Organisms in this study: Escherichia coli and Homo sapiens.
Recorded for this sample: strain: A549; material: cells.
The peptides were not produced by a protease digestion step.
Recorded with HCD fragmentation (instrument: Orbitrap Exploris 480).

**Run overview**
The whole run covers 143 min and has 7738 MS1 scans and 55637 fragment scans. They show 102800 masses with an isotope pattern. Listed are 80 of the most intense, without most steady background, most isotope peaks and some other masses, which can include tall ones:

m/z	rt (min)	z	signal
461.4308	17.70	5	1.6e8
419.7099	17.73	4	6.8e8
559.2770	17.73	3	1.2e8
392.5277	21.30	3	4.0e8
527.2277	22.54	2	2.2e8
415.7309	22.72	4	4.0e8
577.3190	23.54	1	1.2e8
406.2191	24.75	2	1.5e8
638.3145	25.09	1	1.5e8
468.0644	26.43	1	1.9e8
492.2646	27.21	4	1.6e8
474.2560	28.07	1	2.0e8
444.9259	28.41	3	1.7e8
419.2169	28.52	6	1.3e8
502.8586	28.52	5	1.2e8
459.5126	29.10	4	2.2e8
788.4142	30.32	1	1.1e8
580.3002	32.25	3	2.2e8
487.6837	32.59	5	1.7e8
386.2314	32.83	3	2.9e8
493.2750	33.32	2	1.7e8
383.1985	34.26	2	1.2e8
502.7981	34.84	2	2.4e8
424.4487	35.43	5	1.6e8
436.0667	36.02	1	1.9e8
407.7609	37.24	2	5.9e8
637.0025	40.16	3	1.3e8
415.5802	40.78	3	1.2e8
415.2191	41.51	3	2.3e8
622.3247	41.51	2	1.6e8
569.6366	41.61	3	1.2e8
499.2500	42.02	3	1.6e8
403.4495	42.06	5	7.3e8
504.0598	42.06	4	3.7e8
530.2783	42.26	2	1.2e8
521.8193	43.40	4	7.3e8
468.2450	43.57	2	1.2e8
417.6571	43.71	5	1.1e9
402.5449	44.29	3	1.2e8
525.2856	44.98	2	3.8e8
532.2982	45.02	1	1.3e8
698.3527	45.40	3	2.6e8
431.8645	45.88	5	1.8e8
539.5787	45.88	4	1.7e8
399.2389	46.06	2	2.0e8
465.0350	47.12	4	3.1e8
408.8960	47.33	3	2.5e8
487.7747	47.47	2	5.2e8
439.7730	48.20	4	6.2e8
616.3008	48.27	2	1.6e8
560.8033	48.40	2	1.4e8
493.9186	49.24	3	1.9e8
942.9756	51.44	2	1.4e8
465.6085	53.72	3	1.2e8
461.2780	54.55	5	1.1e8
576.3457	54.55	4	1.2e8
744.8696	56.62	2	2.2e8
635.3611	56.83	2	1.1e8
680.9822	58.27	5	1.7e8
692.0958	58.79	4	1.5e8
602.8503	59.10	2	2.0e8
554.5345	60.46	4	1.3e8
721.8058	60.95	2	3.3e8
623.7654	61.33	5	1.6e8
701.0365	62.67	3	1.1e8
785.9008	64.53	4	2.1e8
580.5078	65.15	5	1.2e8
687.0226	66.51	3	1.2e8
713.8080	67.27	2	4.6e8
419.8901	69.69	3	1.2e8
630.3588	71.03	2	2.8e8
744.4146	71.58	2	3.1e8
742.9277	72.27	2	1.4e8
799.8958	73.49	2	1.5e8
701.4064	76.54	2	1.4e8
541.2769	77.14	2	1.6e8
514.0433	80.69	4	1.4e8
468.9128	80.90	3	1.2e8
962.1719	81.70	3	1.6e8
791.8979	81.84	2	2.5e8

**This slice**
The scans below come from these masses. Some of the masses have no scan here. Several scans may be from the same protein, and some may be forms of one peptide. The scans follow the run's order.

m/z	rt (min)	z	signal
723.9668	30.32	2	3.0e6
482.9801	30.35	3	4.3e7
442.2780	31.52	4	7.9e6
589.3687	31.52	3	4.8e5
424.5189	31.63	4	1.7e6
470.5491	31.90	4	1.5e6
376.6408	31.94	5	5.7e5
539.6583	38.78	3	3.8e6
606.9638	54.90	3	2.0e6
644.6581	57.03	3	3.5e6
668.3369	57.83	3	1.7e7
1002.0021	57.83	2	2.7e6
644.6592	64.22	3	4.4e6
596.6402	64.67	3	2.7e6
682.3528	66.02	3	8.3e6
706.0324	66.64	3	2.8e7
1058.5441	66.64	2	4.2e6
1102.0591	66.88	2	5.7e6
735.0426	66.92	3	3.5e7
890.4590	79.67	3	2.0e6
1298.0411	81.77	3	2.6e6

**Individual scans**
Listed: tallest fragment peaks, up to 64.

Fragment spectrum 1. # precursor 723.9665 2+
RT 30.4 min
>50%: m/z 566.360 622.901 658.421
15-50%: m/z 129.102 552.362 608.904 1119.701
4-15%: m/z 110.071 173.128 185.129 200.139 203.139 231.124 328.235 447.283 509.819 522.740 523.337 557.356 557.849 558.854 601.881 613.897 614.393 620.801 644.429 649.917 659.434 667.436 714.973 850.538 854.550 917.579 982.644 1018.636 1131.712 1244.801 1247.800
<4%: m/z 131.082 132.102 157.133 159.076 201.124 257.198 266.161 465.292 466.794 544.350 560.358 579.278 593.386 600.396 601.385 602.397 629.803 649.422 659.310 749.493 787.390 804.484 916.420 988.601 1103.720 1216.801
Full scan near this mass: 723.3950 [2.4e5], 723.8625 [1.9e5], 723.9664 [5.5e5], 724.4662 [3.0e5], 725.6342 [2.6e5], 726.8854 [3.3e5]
Peaks accounted for:
132.102 → y1 +L
203.139 → y2 +A
854.550 → y8
982.644 → y9 +K
1119.701 → y10 +H
560.358 → y10++
1247.800 → y11 +K
200.139 → b2 +AK
328.235 → b3 +K
465.292 → b4 +H
593.386 → b5 +K
749.493 → b6 +R
850.538 → b7 +T
1018.636 → b9 +PA
509.819 → b9++
1131.712 → b10 +L
566.360 → b10++
1244.801 → b11 +I
622.901 → b11++
658.421 → b12++ +A
185.129 → y2-H2O
447.283 → b4-H2O
557.356 → b10-H2O++
557.849 → b10-NH3++
613.897 → b11-H2O++
614.393 → b11-NH3++
649.422 → b12-H2O++
1103.720 → a10
1216.801 → a11
714.973 → p-H2O++
257.198 → internal KK
266.161 → internal KH
110.071 → imm(H)
Peptide: AKKHKRTPALIAL
Match confidence: 99%
From: Aldo-keto reductase family 1 member C1 (AKR1C1, Q04828) (or a close relative)

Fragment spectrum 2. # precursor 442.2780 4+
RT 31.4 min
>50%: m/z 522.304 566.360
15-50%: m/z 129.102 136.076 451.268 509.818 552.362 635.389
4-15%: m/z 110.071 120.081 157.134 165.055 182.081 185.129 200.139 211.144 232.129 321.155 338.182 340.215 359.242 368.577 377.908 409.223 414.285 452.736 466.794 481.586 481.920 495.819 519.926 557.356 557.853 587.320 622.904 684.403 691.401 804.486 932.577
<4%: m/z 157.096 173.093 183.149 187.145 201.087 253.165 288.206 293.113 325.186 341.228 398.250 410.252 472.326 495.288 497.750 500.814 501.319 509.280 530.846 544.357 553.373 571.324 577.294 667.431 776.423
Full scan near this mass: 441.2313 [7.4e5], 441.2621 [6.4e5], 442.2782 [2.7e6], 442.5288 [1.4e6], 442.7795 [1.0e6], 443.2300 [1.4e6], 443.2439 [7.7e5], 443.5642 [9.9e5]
Relative to scan 1, the neutral mass is about 319.16 Da heavier. Shared peaks include scan 1's b2, b9++, b10++ and b11++. Moved by the same mass: scan 1's y1 to 451.268 (y3 here), y2 to 522.304 (y4 here).
Peaks accounted for:
182.081 → y1 +Y
338.182 → y2 +R
451.268 → y3 +L
522.304 → y4 +A
635.389 → y5 +I
200.139 → b2 +AK
509.818 → b9++
340.215 → b9+++
566.360 → b10++ +L
377.908 → b10+++
622.904 → b11++ +I
321.155 → y2-NH3
500.814 → b9-H2O++
557.356 → b10-H2O++
157.134 → internal AL-CO
185.129 → internal AL
341.228 → internal ALR
110.071 → imm(H)
136.076 → imm(Y)
501.319 → b9-H2O++ 13C
557.853 → b10-H2O++ 13C
Peptide: AKKHKRTPALIALRY
Match confidence: 98%
From: Aldo-keto reductase family 1 member C1 (AKR1C1, Q04828) (or a close relative)

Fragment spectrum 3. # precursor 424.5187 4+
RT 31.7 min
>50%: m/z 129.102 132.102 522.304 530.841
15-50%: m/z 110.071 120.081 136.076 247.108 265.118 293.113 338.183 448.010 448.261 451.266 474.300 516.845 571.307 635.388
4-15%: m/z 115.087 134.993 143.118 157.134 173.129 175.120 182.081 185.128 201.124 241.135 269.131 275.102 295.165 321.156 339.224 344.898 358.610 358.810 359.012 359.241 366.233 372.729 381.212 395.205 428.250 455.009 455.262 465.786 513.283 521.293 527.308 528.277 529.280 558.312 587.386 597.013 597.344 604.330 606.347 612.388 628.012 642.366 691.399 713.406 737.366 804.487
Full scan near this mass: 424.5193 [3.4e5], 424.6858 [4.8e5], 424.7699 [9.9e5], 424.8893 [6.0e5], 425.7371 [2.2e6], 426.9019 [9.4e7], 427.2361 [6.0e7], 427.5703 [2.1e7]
Against scan 2, this peptide measures about 71.04 Da lighter. The peaks in common include scan 2's y1, y2, y3, y4 and y5. Shifted by that mass, divided by the ion's charge: that scan's b9++ to 474.300 (b8++ here), b10++ to 530.841 (b9++ here), b11++ to 587.386 (b10++ here).
Peaks accounted for:
182.081 → y1 +Y
338.183 → y2 +R
451.266 → y3 +L
522.304 → y4 +A
635.388 → y5 +I
129.102 → b2++ +KK
474.300 → b8++
530.841 → b9++ +L
587.386 → b10++ +I
321.156 → y2-NH3
465.786 → b8-NH3++
157.134 → internal AL-CO
185.128 → internal AL
110.071 → imm(H)
136.076 → imm(Y)
Peptide: KKHKRTPALIALRY
Match confidence: 99%
From: Aldo-keto reductase family 1 member C1 (AKR1C1, Q04828) (or a close relative)

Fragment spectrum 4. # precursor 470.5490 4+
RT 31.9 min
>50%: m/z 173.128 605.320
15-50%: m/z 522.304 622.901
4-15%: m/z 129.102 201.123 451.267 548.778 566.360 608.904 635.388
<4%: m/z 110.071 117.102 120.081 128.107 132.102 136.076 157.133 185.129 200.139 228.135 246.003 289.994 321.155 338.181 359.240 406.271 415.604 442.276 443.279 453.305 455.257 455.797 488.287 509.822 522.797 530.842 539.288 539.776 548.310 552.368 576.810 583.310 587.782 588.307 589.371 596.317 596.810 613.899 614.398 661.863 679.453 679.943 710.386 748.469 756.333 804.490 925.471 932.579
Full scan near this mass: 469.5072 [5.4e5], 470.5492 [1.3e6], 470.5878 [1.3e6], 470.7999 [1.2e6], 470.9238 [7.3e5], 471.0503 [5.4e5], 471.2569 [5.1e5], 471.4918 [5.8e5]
Relative to scan 2, this peptide measures about 113.08 Da heavier. Shared peaks include scan 2's y2, y3, y4 and y5. Moved by the same mass, divided by the ion's charge: scan 2's b9++ to 566.360 (b10++ here), b10++ to 622.901 (b11++ here), b10+++ to 415.604 (b11+++ here).
Peaks accounted for:
338.181 → y2 +RY
451.267 → y3 +L
522.304 → y4 +A
635.388 → y5 +I
748.469 → y6 +L
589.371 → y15+++
442.276 → y15++++
185.129 → b2 +LA
530.842 → b9++
566.360 → b10++ +A
622.901 → b11++ +L
415.604 → b11+++
321.155 → y2-NH3
613.899 → b11-H2O++
157.133 → a2
110.071 → imm(H)
136.076 → imm(Y)
614.398 → b11-H2O++ 13C
Peptide: LAKKHKRTPALIALRY
Match confidence: 99%
From: Aldo-keto reductase family 1 member C1 (AKR1C1, Q04828) (or a close relative)

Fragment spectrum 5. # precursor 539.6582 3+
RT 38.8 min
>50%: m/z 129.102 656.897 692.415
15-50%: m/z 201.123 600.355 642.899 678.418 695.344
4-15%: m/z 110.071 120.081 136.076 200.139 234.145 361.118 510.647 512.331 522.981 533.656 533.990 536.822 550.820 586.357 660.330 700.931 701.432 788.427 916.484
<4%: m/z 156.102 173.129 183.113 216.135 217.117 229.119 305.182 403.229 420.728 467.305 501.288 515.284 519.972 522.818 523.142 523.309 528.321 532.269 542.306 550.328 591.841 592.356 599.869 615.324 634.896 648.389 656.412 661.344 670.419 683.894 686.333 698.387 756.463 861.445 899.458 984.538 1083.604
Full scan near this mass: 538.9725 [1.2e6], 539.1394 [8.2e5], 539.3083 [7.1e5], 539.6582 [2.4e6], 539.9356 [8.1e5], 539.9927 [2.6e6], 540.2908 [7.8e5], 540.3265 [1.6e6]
Peaks accounted for:
234.145 → y2 +KS
305.182 → y3 +A
501.288 → b8++
550.820 → b9++ +V
600.355 → b10++ +V
656.897 → b11++ +L
692.415 → b12++ +A
756.463 → b13++ +K
216.135 → y2-H2O
217.117 → y2-NH3
201.123 → y4-NH3++
984.538 → b8-NH3
1083.604 → b9-NH3
542.306 → b9-NH3++
591.841 → b10-NH3++
648.389 → b11-NH3++
533.656 → p-H2O+++
200.139 → internal AK
136.076 → imm(Y)
533.990 → p-H2O+++ 13C
Peptide: RYQLQRGVVVLAKS
Match confidence: 90%
From: Aldo-keto reductase family 1 member C1 (AKR1C1, Q04828) (or a close relative)

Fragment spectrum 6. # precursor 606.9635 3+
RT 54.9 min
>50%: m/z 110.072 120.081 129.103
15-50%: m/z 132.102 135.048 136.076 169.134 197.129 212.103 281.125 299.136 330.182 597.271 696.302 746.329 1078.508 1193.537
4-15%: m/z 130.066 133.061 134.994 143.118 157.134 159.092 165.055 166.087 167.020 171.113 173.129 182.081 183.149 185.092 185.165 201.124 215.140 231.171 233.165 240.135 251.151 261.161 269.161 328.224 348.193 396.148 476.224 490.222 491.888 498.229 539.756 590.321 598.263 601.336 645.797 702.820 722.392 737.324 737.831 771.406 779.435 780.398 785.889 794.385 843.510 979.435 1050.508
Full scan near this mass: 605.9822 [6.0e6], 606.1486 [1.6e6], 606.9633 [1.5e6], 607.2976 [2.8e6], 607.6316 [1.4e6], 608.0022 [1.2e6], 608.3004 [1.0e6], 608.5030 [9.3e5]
Peaks accounted for:
132.102 → y1 +L
231.171 → y2 +V
328.224 → y3 +P
696.302 → b6
979.435 → b8 +PW
490.222 → b8++
1078.508 → b9 +V
539.756 → b9++
1193.537 → b10 +D
597.271 → b10++
645.797 → b11++ +P
702.820 → b12++ +N
746.329 → b13++ +S
737.324 → b13-H2O++
737.831 → b13-NH3++
1050.508 → a9
281.125 → internal PNS-H2O
299.136 → internal PNS
110.072 → imm(H)
159.092 → imm(W)
Peptide: GSHREEPWVDPNSPVL
Match confidence: 99%
From: Aldo-keto reductase family 1 member C1 (AKR1C1, Q04828) (or a close relative)

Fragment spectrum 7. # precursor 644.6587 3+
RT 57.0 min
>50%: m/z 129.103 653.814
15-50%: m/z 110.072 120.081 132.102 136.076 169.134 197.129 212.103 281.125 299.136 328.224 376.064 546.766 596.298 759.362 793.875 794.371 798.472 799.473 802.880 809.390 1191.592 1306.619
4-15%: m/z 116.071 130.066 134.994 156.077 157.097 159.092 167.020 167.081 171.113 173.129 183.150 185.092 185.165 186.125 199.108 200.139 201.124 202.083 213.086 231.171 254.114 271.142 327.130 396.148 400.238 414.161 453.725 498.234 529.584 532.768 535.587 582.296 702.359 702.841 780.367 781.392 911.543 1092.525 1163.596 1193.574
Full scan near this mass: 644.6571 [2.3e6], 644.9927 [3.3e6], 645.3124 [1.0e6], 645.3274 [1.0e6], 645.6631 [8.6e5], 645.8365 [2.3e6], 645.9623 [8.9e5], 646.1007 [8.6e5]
Against scan 6, the neutral mass is about 113.09 Da heavier. Shared peaks include that scan's y1, y2 and y3. Moved by the same mass, divided by the ion's charge: scan 6's b6 to 809.390 (b7 here), b8 to 1092.525 (b9 here), b8++ to 546.766 (b9++ here), b9 to 1191.592 (b10 here), b9++ to 596.298 (b10++ here).
Peaks accounted for:
132.102 → y1 +L
231.171 → y2 +V
328.224 → y3 +P
171.113 → b2 +LG
809.390 → b7
453.725 → b8++ +P
1092.525 → b9 +W
546.766 → b9++
1191.592 → b10 +V
596.298 → b10++
1306.619 → b11 +D
653.814 → b11++
759.362 → b13++ +PN
802.880 → b14++ +S
793.875 → b14-H2O++
794.371 → b14-NH3++
781.392 → a7
1163.596 → a10
157.097 → internal SP-CO
167.081 → internal SP-H2O
169.134 → internal PV-CO
185.092 → internal SP
197.129 → internal PV
202.083 → internal NS
212.103 → internal PN
213.086 → internal DP
281.125 → internal PNS-H2O
299.136 → internal PNS
327.130 → internal DPN
414.161 → internal DPNS
498.234 → internal PWVD
110.072 → imm(H)
159.092 → imm(W)
Peptide: LGSHREEPWVDPNSPVL
Match confidence: 99%
From: Aldo-keto reductase family 1 member C1 (AKR1C1, Q04828) (or a close relative)

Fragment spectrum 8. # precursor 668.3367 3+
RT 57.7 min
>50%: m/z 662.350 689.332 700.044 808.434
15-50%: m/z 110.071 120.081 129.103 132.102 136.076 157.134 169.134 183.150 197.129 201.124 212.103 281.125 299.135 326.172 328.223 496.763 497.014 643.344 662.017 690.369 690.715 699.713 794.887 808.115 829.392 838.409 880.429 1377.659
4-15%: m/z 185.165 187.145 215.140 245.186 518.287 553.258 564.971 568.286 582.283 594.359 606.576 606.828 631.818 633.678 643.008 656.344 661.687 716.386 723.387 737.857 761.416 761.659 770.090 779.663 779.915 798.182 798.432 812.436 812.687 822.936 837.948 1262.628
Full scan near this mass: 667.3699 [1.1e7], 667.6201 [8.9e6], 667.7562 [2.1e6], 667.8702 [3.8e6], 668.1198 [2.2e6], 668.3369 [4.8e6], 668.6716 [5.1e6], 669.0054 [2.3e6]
Against scan 7, this peptide measures about 71.03 Da heavier. Recurring here: that scan's y1 and y3. Moved by the same mass, divided by the ion's charge: scan 7's b7 to 880.429 (b8 here), b9++ to 582.283 (b10++ here), b10 to 1262.628 (b11 here), b10++ to 631.818 (b11++ here), b11 to 1377.659 (b12 here).
Peaks accounted for:
132.102 → y1 +L
328.223 → y3 +PV
880.429 → b8
582.283 → b10++ +PW
1262.628 → b11 +V
631.818 → b11++
1377.659 → b12 +D
689.332 → b12++
737.857 → b13++ +P
794.887 → b14++ +N
829.392 → b15-H2O++
157.134 → a2
281.125 → internal PNS-H2O
299.135 → internal PNS
110.071 → imm(H)
Peptide: ALGSHREEPWVDPNSPVL
Match confidence: 90%
From: Aldo-keto reductase family 1 member C1 (AKR1C1, Q04828) (or a close relative)

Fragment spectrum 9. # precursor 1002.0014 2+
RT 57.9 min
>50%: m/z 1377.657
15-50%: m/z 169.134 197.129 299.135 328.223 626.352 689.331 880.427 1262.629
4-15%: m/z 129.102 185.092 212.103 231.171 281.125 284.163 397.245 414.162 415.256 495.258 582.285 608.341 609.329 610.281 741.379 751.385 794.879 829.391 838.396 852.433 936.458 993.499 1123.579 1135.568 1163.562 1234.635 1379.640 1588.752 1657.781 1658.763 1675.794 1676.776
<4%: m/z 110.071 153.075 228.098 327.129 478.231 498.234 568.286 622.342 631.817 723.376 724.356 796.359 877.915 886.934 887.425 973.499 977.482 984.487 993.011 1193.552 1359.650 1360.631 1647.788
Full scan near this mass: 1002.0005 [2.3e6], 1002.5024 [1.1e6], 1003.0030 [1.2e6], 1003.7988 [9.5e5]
Same neutral mass as scan 8, in a different charge state and at about the same time. Recurring here: scan 8's b8, b10++, b11, b11++, b12, b12++, b14++ and y3.
Peaks accounted for:
231.171 → y2 +VL
328.223 → y3 +P
415.256 → y4 +S
626.352 → y6 +PN
741.379 → y7 +D
1123.579 → y10 +PWV
622.342 → b6
751.385 → b7 +E
880.427 → b8 +E
977.482 → b9 +P
1163.562 → b10 +W
582.285 → b10++
1262.629 → b11 +V
631.817 → b11++
1377.657 → b12 +D
689.331 → b12++
1588.752 → b14 +PN
794.879 → b14++
1675.794 → b15 +S
838.396 → b15++
936.458 → b17++ +PV
397.245 → y4-H2O
608.341 → y6-H2O
609.329 → y6-NH3
724.356 → y7-NH3
1359.650 → b12-H2O
1360.631 → b12-NH3
1657.781 → b15-H2O
1658.763 → b15-NH3
829.391 → b15-H2O++
877.915 → b16-H2O++
852.433 → a8
1135.568 → a10
1234.635 → a11
1647.788 → a15
993.499 → p-NH3++
169.134 → internal PV-CO
185.092 → internal SP
197.129 → internal PV
212.103 → internal PN
281.125 → internal PNS-H2O
284.163 → internal SPV
299.135 → internal PNS
327.129 → internal DPN
414.162 → internal DPNS
495.258 → internal PNSPV
498.234 → internal PWVD
110.071 → imm(H)
Peptide: ALGSHREEPWVDPNSPVL
Match confidence: 99%
From: Aldo-keto reductase family 1 member C1 (AKR1C1, Q04828) (or a close relative)

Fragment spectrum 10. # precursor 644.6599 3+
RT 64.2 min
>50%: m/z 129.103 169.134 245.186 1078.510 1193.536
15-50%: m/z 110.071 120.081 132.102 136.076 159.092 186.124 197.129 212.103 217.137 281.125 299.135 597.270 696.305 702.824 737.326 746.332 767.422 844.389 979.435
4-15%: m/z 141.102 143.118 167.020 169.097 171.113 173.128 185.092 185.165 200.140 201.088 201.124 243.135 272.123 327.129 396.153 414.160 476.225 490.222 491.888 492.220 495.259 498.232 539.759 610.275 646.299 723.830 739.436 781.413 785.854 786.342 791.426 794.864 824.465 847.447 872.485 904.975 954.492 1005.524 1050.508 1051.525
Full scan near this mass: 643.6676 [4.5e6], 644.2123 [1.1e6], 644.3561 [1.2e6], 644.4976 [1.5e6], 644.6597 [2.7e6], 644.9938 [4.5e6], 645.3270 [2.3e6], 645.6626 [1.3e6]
Relative to scan 6, the neutral mass is about 113.09 Da heavier. Recurring here: scan 6's b8++, b9, b9++, b10, b10++, b12++, b13++ and y1.
Peaks accounted for:
132.102 → y1 +L
245.186 → y2 +L
739.436 → y7
696.305 → b6
979.435 → b8 +PW
490.222 → b8++
1078.510 → b9 +V
539.759 → b9++
1193.536 → b10 +D
597.270 → b10++
702.824 → b12++ +PN
746.332 → b13++ +S
794.864 → b14++ +P
844.389 → b15++ +V
737.326 → b13-H2O++
785.854 → b14-H2O++
786.342 → b14-NH3++
1050.508 → a9
169.134 → internal PV-CO
185.092 → internal SP
197.129 → internal PV
212.103 → internal PN
281.125 → internal PNS-H2O
299.135 → internal PNS
327.129 → internal DPN
414.160 → internal DPNS
495.259 → internal PNSPV
498.232 → internal PWVD
110.071 → imm(H)
159.092 → imm(W)
Peptide: GSHREEPWVDPNSPVLL
Match confidence: 99%
From: Aldo-keto reductase family 1 member C1 (AKR1C1, Q04828) (or a close relative)

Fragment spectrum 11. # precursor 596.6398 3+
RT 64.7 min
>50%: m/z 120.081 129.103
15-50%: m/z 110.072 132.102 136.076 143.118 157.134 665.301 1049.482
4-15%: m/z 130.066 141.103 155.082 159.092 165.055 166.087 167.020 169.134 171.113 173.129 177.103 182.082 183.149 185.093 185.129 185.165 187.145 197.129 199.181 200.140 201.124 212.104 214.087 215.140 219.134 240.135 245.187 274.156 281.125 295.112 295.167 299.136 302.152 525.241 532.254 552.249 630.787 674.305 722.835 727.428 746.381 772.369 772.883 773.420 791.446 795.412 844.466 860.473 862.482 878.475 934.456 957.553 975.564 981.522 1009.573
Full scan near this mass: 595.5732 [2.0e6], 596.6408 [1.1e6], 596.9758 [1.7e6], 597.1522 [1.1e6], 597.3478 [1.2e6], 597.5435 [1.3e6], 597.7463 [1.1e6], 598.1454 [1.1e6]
Relative to scan 10, this peptide measures about 144.06 Da lighter. Shared peaks include that scan's y1 and y2. Moved by the same mass, divided by the ion's charge: that scan's b6 to 552.249 (b4 here), b9 to 934.456 (b7 here), b10 to 1049.482 (b8 here), b10++ to 525.241 (b8++ here), b12++ to 630.787 (b10++ here).
Peaks accounted for:
132.102 → y1 +L
245.187 → y2 +L
552.249 → b4
934.456 → b7 +PWV
1049.482 → b8 +D
525.241 → b8++
630.787 → b10++ +PN
674.305 → b11++ +S
722.835 → b12++ +P
772.369 → b13++ +V
665.301 → b11-H2O++
281.125 → internal PNS-H2O
299.136 → internal PNS
110.072 → imm(H)
159.092 → imm(W)
Peptide: HREEPWVDPNSPVLL
Match confidence: 99%
From: Aldo-keto reductase family 1 member C1 (AKR1C1, Q04828) (or a close relative)

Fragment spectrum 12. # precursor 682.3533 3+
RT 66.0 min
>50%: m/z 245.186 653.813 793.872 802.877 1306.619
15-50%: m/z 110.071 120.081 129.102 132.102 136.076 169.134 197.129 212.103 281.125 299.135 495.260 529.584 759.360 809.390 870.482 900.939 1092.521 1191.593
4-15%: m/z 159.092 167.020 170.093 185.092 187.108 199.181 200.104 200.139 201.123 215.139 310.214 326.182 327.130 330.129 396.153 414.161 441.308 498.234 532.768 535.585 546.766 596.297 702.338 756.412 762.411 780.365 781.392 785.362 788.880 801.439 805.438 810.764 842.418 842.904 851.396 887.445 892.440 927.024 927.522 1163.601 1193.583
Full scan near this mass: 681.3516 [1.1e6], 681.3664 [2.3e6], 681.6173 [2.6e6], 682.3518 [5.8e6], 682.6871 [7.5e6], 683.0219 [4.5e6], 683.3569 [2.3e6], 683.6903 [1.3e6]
Relative to scan 10, this peptide measures about 113.08 Da heavier. The peaks in common include that scan's y1 and y2. Shifted by that mass, divided by the ion's charge: scan 10's b6 to 809.390 (b7 here), b8 to 1092.521 (b9 here), b8++ to 546.766 (b9++ here), b9 to 1191.593 (b10 here), b9++ to 596.297 (b10++ here).
Peaks accounted for:
132.102 → y1 +L
245.186 → y2 +L
441.308 → y4 +PV
809.390 → b7
1092.521 → b9 +PW
546.766 → b9++
1191.593 → b10 +V
596.297 → b10++
1306.619 → b11 +D
653.813 → b11++
702.338 → b12++ +P
759.360 → b13++ +N
802.877 → b14++ +S
851.396 → b15++ +P
900.939 → b16++ +V
793.872 → b14-H2O++
781.392 → a7
1163.601 → a10
169.134 → internal PV-CO
185.092 → internal SP
197.129 → internal PV
212.103 → internal PN
281.125 → internal PNS-H2O
299.135 → internal PNS
310.214 → internal PVL
327.130 → internal DPN
414.161 → internal DPNS
495.260 → internal PNSPV
498.234 → internal PWVD
110.071 → imm(H)
159.092 → imm(W)
Peptide: LGSHREEPWVDPNSPVLL
Match confidence: 99%
From: Aldo-keto reductase family 1 member C1 (AKR1C1, Q04828) (or a close relative)

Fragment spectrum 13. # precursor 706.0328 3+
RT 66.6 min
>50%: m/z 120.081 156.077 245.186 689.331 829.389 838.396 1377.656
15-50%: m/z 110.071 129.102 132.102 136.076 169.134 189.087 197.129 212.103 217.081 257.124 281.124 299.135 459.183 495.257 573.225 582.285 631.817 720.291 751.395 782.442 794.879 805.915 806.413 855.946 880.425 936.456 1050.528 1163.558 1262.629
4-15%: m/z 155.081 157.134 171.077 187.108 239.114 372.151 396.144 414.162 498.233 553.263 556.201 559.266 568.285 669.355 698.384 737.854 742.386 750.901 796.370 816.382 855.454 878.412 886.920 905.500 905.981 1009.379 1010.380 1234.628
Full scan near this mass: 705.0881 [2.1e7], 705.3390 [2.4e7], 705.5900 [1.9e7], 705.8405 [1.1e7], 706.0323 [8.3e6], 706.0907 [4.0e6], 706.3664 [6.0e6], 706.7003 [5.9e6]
Compared with scan 12, this peptide measures about 71.04 Da heavier. Shared peaks include that scan's y1 and y2. Shifted by that mass, divided by the ion's charge: scan 12's b7 to 880.425 (b8 here), b9 to 1163.558 (b10 here), b9++ to 582.285 (b10++ here), b10 to 1262.629 (b11 here), b10++ to 631.817 (b11++ here).
Peaks accounted for:
132.102 → y1 +L
245.186 → y2 +L
880.425 → b8
1163.558 → b10 +PW
582.285 → b10++
1262.629 → b11 +V
631.817 → b11++
1377.656 → b12 +D
689.331 → b12++
737.854 → b13++ +P
794.879 → b14++ +N
838.396 → b15++ +S
886.920 → b16++ +P
936.456 → b17++ +V
829.389 → b15-H2O++
878.412 → b16-NH3++
157.134 → a2
1234.628 → a11
169.134 → internal PV-CO
197.129 → internal PV
212.103 → internal PN
281.124 → internal PNS-H2O
299.135 → internal PNS
414.162 → internal DPNS
495.257 → internal PNSPV
498.233 → internal PWVD
110.071 → imm(H)
Peptide: ALGSHREEPWVDPNSPVLL
Match confidence: 99%
From: Aldo-keto reductase family 1 member C1 (AKR1C1, Q04828) (or a close relative)

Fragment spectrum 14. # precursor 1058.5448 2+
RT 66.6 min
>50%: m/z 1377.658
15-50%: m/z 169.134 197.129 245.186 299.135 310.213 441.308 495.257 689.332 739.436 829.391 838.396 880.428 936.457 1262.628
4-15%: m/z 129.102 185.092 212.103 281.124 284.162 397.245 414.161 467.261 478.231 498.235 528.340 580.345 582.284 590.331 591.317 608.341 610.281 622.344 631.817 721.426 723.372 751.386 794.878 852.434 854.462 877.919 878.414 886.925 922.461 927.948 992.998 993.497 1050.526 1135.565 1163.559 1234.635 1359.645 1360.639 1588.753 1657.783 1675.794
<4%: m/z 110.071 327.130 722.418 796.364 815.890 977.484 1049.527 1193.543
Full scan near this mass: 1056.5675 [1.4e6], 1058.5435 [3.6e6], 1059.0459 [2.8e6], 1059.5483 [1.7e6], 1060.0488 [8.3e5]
Same neutral mass as scan 13, in a different charge state and at about the same time. Shared peaks include scan 13's b11++, b12, b12++, b14++, b15++, b16++, b17++ and y2.
Peaks accounted for:
245.186 → y2 +LL
441.308 → y4 +PV
528.340 → y5 +S
739.436 → y7 +PN
854.462 → y8 +D
622.344 → b6
751.386 → b7 +E
880.428 → b8 +E
977.484 → b9 +P
1163.559 → b10 +W
582.284 → b10++
1262.628 → b11 +V
631.817 → b11++
1377.658 → b12 +D
689.332 → b12++
1588.753 → b14 +PN
794.878 → b14++
1675.794 → b15 +S
838.396 → b15++
886.925 → b16++ +P
936.457 → b17++ +V
992.998 → b18++ +L
721.426 → y7-H2O
1359.645 → b12-H2O
1360.639 → b12-NH3
1657.783 → b15-H2O
829.391 → b15-H2O++
877.919 → b16-H2O++
878.414 → b16-NH3++
927.948 → b17-NH3++
852.434 → a8
1135.565 → a10
1234.635 → a11
169.134 → internal PV-CO
185.092 → internal SP
197.129 → internal PV
212.103 → internal PN
281.124 → internal PNS-H2O
284.162 → internal SPV
299.135 → internal PNS
310.213 → internal PVL
327.130 → internal DPN
397.245 → internal SPVL
414.161 → internal DPNS
495.257 → internal PNSPV
498.235 → internal PWVD
608.341 → internal PNSPVL
110.071 → imm(H)
993.497 → b18++ 13C
Peptide: ALGSHREEPWVDPNSPVLL
Match confidence: 99%
From: Aldo-keto reductase family 1 member C1 (AKR1C1, Q04828) (or a close relative)

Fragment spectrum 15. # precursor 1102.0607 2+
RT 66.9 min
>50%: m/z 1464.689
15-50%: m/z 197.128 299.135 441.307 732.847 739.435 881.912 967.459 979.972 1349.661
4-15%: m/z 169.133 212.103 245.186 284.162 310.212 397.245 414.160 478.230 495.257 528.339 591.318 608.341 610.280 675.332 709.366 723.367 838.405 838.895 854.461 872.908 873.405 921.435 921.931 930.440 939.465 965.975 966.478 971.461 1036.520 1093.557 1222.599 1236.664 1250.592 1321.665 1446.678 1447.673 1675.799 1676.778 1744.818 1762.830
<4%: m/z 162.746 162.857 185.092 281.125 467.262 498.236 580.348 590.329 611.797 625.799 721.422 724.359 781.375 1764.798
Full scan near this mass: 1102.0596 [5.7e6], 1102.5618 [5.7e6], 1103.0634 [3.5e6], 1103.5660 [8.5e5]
Against scan 13, the neutral mass is about 87.03 Da heavier. The peaks in common include scan 13's y2. Shifted by that mass, divided by the ion's charge: that scan's b8 to 967.459 (b9 here), b10 to 1250.592 (b11 here), b10++ to 625.799 (b11++ here), b11 to 1349.661 (b12 here), b11++ to 675.332 (b12++ here).
Peaks accounted for:
245.186 → y2 +LL
441.307 → y4 +PV
528.339 → y5 +S
739.435 → y7 +PN
854.461 → y8 +D
1236.664 → y11 +PWV
966.478 → y17++
967.459 → b9
1250.592 → b11 +PW
625.799 → b11++
1349.661 → b12 +V
675.332 → b12++
1464.689 → b13 +D
732.847 → b13++
781.375 → b14++ +P
1762.830 → b16 +NS
881.912 → b16++
930.440 → b17++ +P
979.972 → b18++ +V
1036.520 → b19++ +L
721.422 → y7-H2O
1446.678 → b13-H2O
1447.673 → b13-NH3
1744.818 → b16-H2O
872.908 → b16-H2O++
873.405 → b16-NH3++
921.435 → b17-H2O++
921.931 → b17-NH3++
971.461 → b18-NH3++
939.465 → a9
1222.599 → a11
1321.665 → a12
1093.557 → p-NH3++
169.133 → internal PV-CO
185.092 → internal SP
197.128 → internal PV
212.103 → internal PN
281.125 → internal PNS-H2O
284.162 → internal SPV
299.135 → internal PNS
310.212 → internal PVL
397.245 → internal SPVL
414.160 → internal DPNS
495.257 → internal PNSPV
498.236 → internal PWVD
608.341 → internal PNSPVL
Peptide: SALGSHREEPWVDPNSPVLL
Match confidence: 99%
From: Aldo-keto reductase family 1 member C1 (AKR1C1, Q04828) (or a close relative)

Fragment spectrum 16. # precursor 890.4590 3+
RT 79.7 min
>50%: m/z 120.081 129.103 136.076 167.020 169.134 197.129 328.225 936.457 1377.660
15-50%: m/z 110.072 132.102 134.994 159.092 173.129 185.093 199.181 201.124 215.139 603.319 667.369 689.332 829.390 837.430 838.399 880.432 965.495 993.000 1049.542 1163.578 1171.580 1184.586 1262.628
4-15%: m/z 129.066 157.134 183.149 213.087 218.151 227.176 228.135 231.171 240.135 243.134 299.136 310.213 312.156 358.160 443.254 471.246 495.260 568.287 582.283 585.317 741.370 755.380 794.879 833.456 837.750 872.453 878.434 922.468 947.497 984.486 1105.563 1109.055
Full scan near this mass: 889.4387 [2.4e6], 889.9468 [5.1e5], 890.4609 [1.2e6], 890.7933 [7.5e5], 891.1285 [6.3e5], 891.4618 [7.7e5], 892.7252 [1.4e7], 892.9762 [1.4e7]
Relative to scan 13, the neutral mass is about 553.28 Da heavier. Shared peaks include that scan's b10++, b11, b12, b12++, b14++, b15++, b17++ and y1.
Peaks accounted for:
132.102 → y1 +L
231.171 → y2 +V
328.225 → y3 +P
443.254 → y4 +D
880.432 → b8
582.283 → b10++ +PW
1262.628 → b11 +V
1377.660 → b12 +D
689.332 → b12++
794.879 → b14++ +PN
838.399 → b15++ +S
936.457 → b17++ +PV
993.000 → b18++ +L
1049.542 → b19++ +L
1171.580 → b21++ +ED
310.213 → y3-H2O
667.369 → y6-H2O
829.390 → b15-H2O++
984.486 → b18-NH3++
1105.563 → b20-NH3++
157.134 → a2
299.136 → internal PNS
312.156 → internal VDP
358.160 → internal LED
471.246 → internal LLED
495.260 → internal PNSPV
110.072 → imm(H)
159.092 → imm(W)
Peptide: ALGSHREEPWVDPNSPVLLEDPVL
Match confidence: 99%
From: Aldo-keto reductase family 1 member C1 (AKR1C1, Q04828) (or a close relative)

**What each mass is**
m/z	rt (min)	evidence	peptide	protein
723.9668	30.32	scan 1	AKKHKRTPALIAL	AKR1C1 (or a close relative)
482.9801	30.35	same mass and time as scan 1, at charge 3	AKKHKRTPALIAL	AKR1C1 (or a close relative)
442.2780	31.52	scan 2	AKKHKRTPALIALRY	AKR1C1 (or a close relative)
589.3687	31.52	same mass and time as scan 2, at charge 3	AKKHKRTPALIALRY	AKR1C1 (or a close relative)
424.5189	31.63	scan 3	KKHKRTPALIALRY	AKR1C1 (or a close relative)
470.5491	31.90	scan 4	LAKKHKRTPALIALRY	AKR1C1 (or a close relative)
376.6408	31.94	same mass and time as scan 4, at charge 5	LAKKHKRTPALIALRY	AKR1C1 (or a close relative)
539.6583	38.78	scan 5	RYQLQRGVVVLAKS	AKR1C1 (or a close relative)
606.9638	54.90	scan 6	GSHREEPWVDPNSPVL	AKR1C1 (or a close relative)
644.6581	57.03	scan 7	LGSHREEPWVDPNSPVL	AKR1C1 (or a close relative)
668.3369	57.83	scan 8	ALGSHREEPWVDPNSPVL	AKR1C1 (or a close relative)
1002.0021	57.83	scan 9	ALGSHREEPWVDPNSPVL	AKR1C1 (or a close relative)
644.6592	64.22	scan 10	GSHREEPWVDPNSPVLL	AKR1C1 (or a close relative)
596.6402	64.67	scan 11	HREEPWVDPNSPVLL	AKR1C1 (or a close relative)
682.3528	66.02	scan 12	LGSHREEPWVDPNSPVLL	AKR1C1 (or a close relative)
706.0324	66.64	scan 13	ALGSHREEPWVDPNSPVLL	AKR1C1 (or a close relative)
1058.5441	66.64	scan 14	ALGSHREEPWVDPNSPVLL	AKR1C1 (or a close relative)
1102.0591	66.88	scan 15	SALGSHREEPWVDPNSPVLL	AKR1C1 (or a close relative)
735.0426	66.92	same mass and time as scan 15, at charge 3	SALGSHREEPWVDPNSPVLL	AKR1C1 (or a close relative)
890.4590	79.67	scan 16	ALGSHREEPWVDPNSPVLLEDPVL	AKR1C1 (or a close relative)
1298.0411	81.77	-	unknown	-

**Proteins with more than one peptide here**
- Scans 1, 2, 3, 4, 5, 6, 7, 8, 9, 10, 11, 12, 13, 14, 15 and 16: 14 peptides of Aldo-keto reductase family 1 member C1 (AKR1C1, Q04828). These scans cover residues 217-241 and 244-271 of its 323 residues. Each could also come from a close relative.